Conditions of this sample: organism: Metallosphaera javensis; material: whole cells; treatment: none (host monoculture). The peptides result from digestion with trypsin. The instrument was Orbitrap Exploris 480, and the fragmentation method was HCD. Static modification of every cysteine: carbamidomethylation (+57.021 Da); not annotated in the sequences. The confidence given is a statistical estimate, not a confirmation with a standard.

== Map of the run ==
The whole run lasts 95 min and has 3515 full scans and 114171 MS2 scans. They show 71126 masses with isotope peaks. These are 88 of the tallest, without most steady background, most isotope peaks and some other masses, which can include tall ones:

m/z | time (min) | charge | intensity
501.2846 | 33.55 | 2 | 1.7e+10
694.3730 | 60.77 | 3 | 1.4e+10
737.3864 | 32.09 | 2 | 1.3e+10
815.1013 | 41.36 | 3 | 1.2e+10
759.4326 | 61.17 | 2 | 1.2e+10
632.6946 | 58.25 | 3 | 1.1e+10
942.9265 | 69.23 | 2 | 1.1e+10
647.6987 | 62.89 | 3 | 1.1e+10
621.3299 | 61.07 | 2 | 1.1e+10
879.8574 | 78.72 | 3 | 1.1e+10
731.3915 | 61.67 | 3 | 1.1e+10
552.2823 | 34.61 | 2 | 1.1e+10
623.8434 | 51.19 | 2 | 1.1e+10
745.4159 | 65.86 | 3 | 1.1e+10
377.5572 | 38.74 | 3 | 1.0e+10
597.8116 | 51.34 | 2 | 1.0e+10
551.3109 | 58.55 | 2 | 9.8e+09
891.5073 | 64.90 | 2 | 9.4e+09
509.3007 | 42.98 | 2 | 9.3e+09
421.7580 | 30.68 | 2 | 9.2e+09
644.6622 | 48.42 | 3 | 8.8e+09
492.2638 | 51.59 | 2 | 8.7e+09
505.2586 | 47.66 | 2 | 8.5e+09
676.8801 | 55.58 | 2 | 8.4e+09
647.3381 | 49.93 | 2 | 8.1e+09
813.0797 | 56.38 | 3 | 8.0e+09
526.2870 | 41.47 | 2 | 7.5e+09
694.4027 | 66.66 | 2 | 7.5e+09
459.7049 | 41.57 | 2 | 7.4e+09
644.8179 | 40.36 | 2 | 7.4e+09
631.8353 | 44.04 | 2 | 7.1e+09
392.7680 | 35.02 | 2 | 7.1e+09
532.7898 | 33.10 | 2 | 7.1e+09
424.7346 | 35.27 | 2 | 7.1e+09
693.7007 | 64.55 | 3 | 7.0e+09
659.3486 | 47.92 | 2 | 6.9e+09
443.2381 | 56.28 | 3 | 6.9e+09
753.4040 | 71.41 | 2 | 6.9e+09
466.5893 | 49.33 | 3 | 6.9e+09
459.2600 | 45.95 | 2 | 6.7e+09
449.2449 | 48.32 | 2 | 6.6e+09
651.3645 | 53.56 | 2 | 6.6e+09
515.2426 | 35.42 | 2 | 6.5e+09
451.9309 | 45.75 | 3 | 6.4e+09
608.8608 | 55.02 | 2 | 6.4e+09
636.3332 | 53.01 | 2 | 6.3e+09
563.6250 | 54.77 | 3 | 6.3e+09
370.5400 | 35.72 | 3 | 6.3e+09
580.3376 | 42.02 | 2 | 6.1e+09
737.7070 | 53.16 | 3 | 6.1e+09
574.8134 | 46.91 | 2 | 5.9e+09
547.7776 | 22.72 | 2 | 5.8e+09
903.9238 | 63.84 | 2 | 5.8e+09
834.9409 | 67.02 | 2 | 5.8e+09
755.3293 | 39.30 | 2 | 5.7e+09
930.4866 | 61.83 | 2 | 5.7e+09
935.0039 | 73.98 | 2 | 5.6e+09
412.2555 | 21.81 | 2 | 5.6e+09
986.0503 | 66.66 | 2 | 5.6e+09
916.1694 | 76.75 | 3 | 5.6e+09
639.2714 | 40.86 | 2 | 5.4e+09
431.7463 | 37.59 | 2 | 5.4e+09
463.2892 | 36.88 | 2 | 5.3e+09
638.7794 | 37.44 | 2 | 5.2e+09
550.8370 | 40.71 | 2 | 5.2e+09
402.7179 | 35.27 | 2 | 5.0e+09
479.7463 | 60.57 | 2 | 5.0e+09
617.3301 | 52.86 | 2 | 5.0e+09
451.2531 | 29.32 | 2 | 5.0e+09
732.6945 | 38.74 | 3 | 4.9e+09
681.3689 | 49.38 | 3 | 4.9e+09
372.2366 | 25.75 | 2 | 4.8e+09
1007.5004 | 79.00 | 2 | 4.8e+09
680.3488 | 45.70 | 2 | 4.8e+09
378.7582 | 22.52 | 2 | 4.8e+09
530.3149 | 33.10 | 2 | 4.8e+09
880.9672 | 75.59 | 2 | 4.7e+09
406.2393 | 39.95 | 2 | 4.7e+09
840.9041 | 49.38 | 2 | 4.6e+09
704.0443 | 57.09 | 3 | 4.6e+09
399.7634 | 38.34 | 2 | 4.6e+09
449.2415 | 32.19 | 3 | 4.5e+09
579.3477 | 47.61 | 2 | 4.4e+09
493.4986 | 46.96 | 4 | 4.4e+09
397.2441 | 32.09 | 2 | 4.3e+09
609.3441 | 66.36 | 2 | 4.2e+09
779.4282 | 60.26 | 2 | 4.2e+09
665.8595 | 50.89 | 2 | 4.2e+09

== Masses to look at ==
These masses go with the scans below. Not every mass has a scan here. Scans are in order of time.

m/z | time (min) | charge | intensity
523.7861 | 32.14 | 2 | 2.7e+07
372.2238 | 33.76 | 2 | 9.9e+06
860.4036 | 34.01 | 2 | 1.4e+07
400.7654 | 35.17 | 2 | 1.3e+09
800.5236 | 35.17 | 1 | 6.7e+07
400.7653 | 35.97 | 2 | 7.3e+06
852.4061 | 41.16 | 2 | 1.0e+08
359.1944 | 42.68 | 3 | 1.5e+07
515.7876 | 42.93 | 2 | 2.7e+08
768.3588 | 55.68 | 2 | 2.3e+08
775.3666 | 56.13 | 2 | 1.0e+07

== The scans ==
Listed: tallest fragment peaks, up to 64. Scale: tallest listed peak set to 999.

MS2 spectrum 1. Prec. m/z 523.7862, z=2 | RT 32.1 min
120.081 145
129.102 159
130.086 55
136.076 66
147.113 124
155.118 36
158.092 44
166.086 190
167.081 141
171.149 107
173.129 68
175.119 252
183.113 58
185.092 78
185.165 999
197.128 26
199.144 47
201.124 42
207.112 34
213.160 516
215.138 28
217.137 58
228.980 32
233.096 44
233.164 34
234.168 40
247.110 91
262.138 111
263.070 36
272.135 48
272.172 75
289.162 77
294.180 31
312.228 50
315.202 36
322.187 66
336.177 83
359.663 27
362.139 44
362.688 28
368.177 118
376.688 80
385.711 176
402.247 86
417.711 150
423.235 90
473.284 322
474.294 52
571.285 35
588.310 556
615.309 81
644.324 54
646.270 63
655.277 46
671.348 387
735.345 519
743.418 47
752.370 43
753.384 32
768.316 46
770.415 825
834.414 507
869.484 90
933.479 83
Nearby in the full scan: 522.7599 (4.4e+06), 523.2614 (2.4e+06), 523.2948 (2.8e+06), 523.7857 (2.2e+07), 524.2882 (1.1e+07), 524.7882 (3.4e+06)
Ranking:
  LVVM[Oxidation]DAINR [99%]
Fragment ions: [(175.119, "y1"), (289.162, "y2"), (402.247, "y3"), (473.284, "y4"), (588.310, "y5"), (735.345, "y6"), (368.177, "y6^2"), (834.414, "y7"), (417.711, "y7^2"), (933.479, "y8"), (213.160, "b2"), (312.228, "b3"), (158.092, "y1-17"), (272.135, "y2-17"), (571.285, "y5-17"), (671.348, "y6-64"), (336.177, "y6-64^2"), (359.663, "y6-17^2"), (770.415, "y7-64"), (385.711, "y7-64^2"), (869.484, "y8-64"), (185.165, "a2"), (171.149, "internal VV-28"), (199.144, "internal VV"), (247.110, "internal VM[Oxidation]"), (263.070, "internal M[Oxidation]D"), (362.139, "internal VM[Oxidation]D")]

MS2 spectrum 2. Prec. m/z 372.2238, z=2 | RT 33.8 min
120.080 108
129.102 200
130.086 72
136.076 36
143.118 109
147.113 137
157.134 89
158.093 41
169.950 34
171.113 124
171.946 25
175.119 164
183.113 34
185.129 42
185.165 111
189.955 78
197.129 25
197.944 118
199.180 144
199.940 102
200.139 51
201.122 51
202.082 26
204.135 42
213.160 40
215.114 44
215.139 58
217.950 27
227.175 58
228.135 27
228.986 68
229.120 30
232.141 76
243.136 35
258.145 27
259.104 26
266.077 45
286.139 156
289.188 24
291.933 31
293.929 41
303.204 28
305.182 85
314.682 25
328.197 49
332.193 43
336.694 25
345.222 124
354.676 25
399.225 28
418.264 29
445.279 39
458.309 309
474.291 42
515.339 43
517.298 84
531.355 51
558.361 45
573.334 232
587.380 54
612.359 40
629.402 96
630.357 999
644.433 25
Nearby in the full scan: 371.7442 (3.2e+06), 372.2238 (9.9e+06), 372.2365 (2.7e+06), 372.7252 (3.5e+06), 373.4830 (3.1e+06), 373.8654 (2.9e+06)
Ranking:
  IGDILGR [50%]
  LGDLIGR [50%]
Mass alone cannot separate the I and L versions.
Fragment ions, assuming the first: [(175.119, "y1"), (232.141, "y2"), (345.222, "y3"), (458.309, "y4"), (573.334, "y5"), (630.357, "y6"), (171.113, "b2"), (286.139, "b3"), (399.225, "b4"), (158.093, "y1-17"), (215.114, "y2-17"), (328.197, "y3-17"), (143.118, "a2"), (258.145, "a3"), (199.180, "internal IL-28"), (201.122, "internal DI-28"), (227.175, "internal IL"), (229.120, "internal DI")]

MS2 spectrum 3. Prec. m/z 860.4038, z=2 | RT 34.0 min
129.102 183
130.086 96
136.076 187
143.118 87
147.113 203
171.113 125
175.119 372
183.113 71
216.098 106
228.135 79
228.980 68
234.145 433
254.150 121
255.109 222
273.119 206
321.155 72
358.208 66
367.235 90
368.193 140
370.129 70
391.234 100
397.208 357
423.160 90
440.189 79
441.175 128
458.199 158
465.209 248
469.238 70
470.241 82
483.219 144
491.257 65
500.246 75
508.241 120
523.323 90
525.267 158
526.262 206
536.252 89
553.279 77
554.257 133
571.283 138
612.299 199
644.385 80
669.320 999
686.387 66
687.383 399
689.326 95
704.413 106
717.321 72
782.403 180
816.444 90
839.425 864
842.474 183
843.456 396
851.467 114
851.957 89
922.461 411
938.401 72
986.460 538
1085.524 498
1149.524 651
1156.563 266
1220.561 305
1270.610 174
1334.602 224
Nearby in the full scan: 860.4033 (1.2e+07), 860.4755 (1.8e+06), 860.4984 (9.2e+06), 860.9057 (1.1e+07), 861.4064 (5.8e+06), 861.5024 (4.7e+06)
Ranking:
  IGGGTNAYM[Oxidation]GIGSQYSK [99%]
Fragment ions: [(147.113, "y1"), (234.145, "y2"), (397.208, "y3"), (525.267, "y4"), (612.299, "y5"), (669.320, "y6"), (782.403, "y7"), (839.425, "y8"), (986.460, "y9"), (1149.524, "y10"), (1220.561, "y11"), (1334.602, "y12"), (171.113, "b2"), (228.135, "b3"), (500.246, "b6"), (571.283, "b7"), (938.401, "b10"), (129.102, "y1-18"), (130.086, "y1-17"), (508.241, "y4-17"), (922.461, "y9-64"), (1085.524, "y10-64"), (1156.563, "y11-64"), (1270.610, "y12-64"), (368.193, "b5-18"), (483.219, "b6-17"), (554.257, "b7-17"), (717.321, "b8-17"), (143.118, "a2"), (216.098, "internal TN"), (255.109, "internal GTN-18"), (273.119, "internal GTN"), (136.076, "imm. Y")]

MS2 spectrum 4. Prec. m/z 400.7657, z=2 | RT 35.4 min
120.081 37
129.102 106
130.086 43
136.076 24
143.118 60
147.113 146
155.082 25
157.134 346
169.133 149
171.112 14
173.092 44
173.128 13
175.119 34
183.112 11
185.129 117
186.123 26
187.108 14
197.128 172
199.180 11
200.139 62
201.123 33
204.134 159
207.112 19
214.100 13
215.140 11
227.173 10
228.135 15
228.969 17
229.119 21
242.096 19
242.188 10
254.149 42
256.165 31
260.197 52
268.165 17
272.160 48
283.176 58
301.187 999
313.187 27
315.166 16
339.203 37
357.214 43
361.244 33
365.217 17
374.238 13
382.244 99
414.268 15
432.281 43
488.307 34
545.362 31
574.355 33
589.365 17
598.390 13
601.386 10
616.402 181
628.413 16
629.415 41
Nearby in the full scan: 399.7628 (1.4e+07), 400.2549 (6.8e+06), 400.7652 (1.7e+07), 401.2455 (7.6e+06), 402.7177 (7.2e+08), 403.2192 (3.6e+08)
Ranking:
  AIAIATLK [99%]
Fragment ions: [(147.113, "y1"), (260.197, "y2"), (361.244, "y3"), (432.281, "y4"), (545.362, "y5"), (616.402, "y6"), (185.129, "b2"), (256.165, "b3"), (129.102, "y1-18"), (130.086, "y1-17"), (242.188, "y2-18"), (414.268, "y4-18"), (598.390, "y6-18"), (157.134, "a2"), (357.214, "internal AIAT")]

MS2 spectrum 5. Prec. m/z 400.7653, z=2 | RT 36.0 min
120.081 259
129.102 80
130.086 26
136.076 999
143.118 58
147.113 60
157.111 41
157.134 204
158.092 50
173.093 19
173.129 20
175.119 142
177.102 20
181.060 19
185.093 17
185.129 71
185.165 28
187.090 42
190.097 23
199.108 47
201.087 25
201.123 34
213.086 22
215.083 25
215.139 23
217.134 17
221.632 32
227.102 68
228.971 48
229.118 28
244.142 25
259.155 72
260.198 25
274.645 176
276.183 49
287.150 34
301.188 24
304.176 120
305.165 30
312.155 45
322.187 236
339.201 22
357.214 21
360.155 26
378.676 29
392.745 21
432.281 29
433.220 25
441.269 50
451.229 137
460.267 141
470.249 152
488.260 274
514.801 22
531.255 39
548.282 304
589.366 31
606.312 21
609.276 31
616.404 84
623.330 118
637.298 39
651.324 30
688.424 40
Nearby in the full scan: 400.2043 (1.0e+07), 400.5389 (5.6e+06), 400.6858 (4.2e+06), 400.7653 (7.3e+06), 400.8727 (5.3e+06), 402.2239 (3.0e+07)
The same precursor as scan 4. Recurring here: that scan's b2, y1, y2, y4 and y6.
Ranking:
  AIAIATLK [90%]
Fragment ions: [(147.113, "y1"), (260.198, "y2"), (432.281, "y4"), (616.404, "y6"), (185.129, "b2"), (129.102, "y1-18"), (130.086, "y1-17"), (157.134, "a2")]
Likely co-fragmented peptide: RFPSYPEFR [z=3] - y1 175.119, b2 304.176, y2 322.187, y3 451.229, b4 488.260, y4 548.282, b5 651.324

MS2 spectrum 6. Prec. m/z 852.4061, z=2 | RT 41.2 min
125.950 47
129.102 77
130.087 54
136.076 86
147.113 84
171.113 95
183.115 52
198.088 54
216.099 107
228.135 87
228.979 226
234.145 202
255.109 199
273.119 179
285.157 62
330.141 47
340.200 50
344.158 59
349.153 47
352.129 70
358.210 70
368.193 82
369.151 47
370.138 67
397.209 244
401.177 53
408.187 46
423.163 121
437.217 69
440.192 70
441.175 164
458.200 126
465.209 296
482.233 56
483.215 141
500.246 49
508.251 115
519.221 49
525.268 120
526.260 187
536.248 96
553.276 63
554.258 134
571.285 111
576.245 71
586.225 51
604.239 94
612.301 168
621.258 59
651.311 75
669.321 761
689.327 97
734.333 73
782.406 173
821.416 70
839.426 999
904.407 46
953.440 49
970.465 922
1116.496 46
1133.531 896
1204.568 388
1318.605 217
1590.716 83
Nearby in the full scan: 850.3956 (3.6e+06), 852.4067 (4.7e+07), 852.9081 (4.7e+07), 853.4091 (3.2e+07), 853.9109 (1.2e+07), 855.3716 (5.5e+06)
Against scan 3, this peptide measures about 16.00 Da lighter. The peaks in common include scan 3's y1, y2, y3, y4, y5, y6, y7 and y8. Shifted by that mass: that scan's y9 to 970.465, y10 to 1133.531, y11 to 1204.568, y12 to 1318.605.
Ranking:
  IGGGTNAYMGIGSQYSK [99%]
Fragment ions: [(147.113, "y1"), (234.145, "y2"), (397.209, "y3"), (525.268, "y4"), (612.301, "y5"), (669.321, "y6"), (782.406, "y7"), (839.426, "y8"), (970.465, "y9"), (1133.531, "y10"), (1204.568, "y11"), (1318.605, "y12"), (1590.716, "y16"), (171.113, "b2"), (228.135, "b3"), (285.157, "b4"), (500.246, "b6"), (571.285, "b7"), (129.102, "y1-18"), (130.087, "y1-17"), (651.311, "y6-18"), (821.416, "y8-18"), (953.440, "y9-17"), (1116.496, "y10-17"), (368.193, "b5-18"), (482.233, "b6-18"), (483.215, "b6-17"), (553.276, "b7-18"), (554.258, "b7-17"), (904.407, "b10-18"), (198.088, "internal TN-18"), (216.099, "internal TN"), (255.109, "internal GTN-18"), (273.119, "internal GTN"), (330.141, "internal GGTN"), (344.158, "internal GTNA"), (349.153, "internal NAY"), (136.076, "imm. Y")]

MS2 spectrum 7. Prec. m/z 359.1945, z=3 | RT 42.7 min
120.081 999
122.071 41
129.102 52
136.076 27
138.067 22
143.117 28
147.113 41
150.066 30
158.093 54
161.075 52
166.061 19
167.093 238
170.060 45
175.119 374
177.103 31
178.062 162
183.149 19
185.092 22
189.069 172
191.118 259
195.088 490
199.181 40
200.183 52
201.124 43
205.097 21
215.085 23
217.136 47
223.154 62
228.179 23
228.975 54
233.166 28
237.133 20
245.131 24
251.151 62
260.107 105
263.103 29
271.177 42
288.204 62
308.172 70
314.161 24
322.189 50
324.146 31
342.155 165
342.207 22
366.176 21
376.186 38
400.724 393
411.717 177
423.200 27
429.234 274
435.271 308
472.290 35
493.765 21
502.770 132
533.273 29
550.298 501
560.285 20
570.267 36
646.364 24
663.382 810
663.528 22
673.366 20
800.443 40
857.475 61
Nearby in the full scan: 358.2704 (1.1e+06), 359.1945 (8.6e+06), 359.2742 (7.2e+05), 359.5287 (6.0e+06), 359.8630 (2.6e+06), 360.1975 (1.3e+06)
Ranking:
  AFGHLDFIR [99%]
Fragment ions: [(175.119, "y1"), (288.204, "y2"), (435.271, "y3"), (550.298, "y4"), (663.382, "y5"), (800.443, "y6"), (400.724, "y6^2"), (429.234, "y7^2"), (502.770, "y8^2"), (158.093, "y1-17"), (271.177, "y2-17"), (533.273, "y4-17"), (493.765, "y8-18^2"), (191.118, "a2"), (167.093, "internal GH-28"), (177.103, "internal FG-28"), (195.088, "internal GH"), (205.097, "internal FG"), (223.154, "internal HL-28"), (251.151, "internal HL"), (263.103, "internal DF"), (308.172, "internal GHL"), (342.155, "internal FGH"), (366.176, "internal HLD"), (376.186, "internal LDF"), (423.200, "internal GHLD"), (120.081, "imm. F")]

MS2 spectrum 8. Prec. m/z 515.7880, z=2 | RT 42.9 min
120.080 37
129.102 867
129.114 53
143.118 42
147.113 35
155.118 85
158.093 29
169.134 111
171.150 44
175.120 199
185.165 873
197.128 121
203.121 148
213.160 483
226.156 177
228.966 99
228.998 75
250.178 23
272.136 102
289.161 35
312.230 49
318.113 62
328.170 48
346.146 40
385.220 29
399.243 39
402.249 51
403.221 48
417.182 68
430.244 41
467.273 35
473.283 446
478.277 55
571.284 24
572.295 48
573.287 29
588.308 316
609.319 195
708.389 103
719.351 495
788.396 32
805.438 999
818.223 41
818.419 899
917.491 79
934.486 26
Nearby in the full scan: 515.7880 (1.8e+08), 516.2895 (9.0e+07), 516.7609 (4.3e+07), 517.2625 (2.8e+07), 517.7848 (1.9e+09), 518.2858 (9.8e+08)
Against scan 1, this peptide measures about 16.00 Da lighter. Shared peaks include that scan's b2, b3, y1, y2, y3, y4 and y5. Moved by the same mass: that scan's y6 to 719.351, y7 to 818.419, y8 to 917.491.
Ranking:
  LVVMDAINR [99%]
Fragment ions: [(175.120, "y1"), (289.161, "y2"), (402.249, "y3"), (473.283, "y4"), (588.308, "y5"), (719.351, "y6"), (818.419, "y7"), (917.491, "y8"), (213.160, "b2"), (312.230, "b3"), (158.093, "y1-17"), (272.136, "y2-17"), (385.220, "y3-17"), (571.284, "y5-17"), (185.165, "a2"), (318.113, "internal MDA"), (346.146, "internal VMD"), (417.182, "internal VMDA"), (129.114, "imm. R")]

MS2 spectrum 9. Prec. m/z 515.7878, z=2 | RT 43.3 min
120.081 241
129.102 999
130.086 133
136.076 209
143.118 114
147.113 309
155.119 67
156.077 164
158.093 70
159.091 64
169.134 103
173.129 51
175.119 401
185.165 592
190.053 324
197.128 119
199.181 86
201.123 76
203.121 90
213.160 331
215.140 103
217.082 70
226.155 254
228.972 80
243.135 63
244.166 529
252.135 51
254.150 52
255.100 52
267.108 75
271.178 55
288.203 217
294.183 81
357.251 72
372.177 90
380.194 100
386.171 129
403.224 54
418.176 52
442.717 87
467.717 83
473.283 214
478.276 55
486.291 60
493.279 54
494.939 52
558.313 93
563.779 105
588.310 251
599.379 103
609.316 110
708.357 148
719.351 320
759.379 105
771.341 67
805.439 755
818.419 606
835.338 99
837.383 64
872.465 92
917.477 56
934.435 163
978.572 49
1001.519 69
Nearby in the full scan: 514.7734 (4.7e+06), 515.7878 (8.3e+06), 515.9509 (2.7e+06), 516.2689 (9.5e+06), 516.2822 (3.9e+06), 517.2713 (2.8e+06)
The same precursor as scan 8 and at about the same time. Recurring here: that scan's b2, y1, y4, y5, y6 and y7.
Ranking:
  LVVMDAINR [95%]
Fragment ions: [(175.119, "y1"), (473.283, "y4"), (588.310, "y5"), (719.351, "y6"), (818.419, "y7"), (213.160, "b2"), (158.093, "y1-17"), (185.165, "a2")]

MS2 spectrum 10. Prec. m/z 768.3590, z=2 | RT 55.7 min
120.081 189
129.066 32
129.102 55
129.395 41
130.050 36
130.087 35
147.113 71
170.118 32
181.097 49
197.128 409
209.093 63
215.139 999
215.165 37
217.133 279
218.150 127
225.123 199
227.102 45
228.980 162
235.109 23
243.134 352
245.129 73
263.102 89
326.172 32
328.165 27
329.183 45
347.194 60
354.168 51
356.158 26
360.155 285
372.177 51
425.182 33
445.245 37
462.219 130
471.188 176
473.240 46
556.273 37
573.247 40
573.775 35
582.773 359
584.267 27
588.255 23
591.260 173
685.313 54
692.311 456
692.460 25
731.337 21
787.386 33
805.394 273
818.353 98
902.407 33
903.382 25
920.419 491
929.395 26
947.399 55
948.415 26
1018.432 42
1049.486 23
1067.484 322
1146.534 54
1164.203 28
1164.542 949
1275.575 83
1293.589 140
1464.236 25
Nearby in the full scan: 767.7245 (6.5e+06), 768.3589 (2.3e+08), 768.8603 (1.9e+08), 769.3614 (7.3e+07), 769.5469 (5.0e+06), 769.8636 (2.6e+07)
Ranking:
  EIEPFDLSE[Methyl]DEAK [30%]
Fragment ions: [(147.113, "y1"), (218.150, "y2"), (347.194, "y3"), (462.219, "y4"), (692.311, "y6"), (805.394, "y7"), (920.419, "y8"), (1067.484, "y9"), (1164.542, "y10"), (582.773, "y10^2"), (1293.589, "y11"), (243.134, "b2"), (372.177, "b3"), (129.102, "y1-18"), (130.087, "y1-17"), (329.183, "y3-18"), (588.255, "y5-17"), (787.386, "y7-18"), (902.407, "y8-18"), (1049.486, "y9-18"), (1146.534, "y10-18"), (573.775, "y10-18^2"), (1275.575, "y11-18"), (225.123, "b2-18"), (354.168, "b3-18"), (215.139, "a2"), (209.093, "internal EP-18"), (217.133, "internal PF-28"), (227.102, "internal EP"), (235.109, "internal FD-28"), (245.129, "internal PF"), (263.102, "internal FD"), (360.155, "internal PFD"), (473.240, "internal PFDL"), (120.081, "imm. F")]

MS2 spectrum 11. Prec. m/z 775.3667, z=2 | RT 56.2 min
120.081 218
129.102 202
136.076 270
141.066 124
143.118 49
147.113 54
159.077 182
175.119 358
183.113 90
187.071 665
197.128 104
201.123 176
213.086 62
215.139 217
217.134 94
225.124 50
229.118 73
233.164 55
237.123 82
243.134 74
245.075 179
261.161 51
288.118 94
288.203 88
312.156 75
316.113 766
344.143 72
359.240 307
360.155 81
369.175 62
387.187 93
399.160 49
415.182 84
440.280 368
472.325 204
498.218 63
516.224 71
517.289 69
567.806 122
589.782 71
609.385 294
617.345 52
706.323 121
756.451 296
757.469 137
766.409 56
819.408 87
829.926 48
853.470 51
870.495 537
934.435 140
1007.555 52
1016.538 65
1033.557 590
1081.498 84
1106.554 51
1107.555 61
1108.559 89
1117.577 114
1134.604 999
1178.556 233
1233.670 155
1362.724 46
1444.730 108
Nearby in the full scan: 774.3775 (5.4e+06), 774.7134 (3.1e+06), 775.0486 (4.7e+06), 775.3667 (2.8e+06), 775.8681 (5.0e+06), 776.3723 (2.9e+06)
Ranking:
  EIEPFDLSED[Methyl]E[Methyl]AK [15%]
  EIEPFDLSE[Methyl]D[Methyl]EAK [15%]
  EIEPFDLSE[Methyl]DE[Methyl]AK [10%]
The fragments leave the site open.
Fragment ions, assuming the first: [(147.113, "y1"), (706.323, "y6"), (819.408, "y7"), (934.435, "y8"), (1081.498, "y9"), (1178.556, "y10"), (589.782, "y10^2"), (243.134, "b2"), (129.102, "y1-18"), (201.123, "y2-17"), (225.124, "b2-18"), (215.139, "a2"), (120.081, "imm. F")]

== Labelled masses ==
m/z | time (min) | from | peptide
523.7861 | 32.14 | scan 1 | LVVM[Oxidation]DAINR
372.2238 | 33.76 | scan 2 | IGDILGR (I or L uncertain)
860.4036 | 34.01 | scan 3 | IGGGTNAYM[Oxidation]GIGSQYSK
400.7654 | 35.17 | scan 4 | AIAIATLK
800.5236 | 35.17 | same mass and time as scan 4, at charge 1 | AIAIATLK
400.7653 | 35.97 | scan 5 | AIAIATLK
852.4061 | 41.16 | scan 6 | IGGGTNAYMGIGSQYSK
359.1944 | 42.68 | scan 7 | AFGHLDFIR
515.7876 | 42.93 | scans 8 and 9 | LVVMDAINR
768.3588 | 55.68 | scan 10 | EIEPFDLSE[Methyl]DEAK (only a guess)
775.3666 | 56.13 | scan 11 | EIEPFDLSED[Methyl]E[Methyl]AK (only a guess)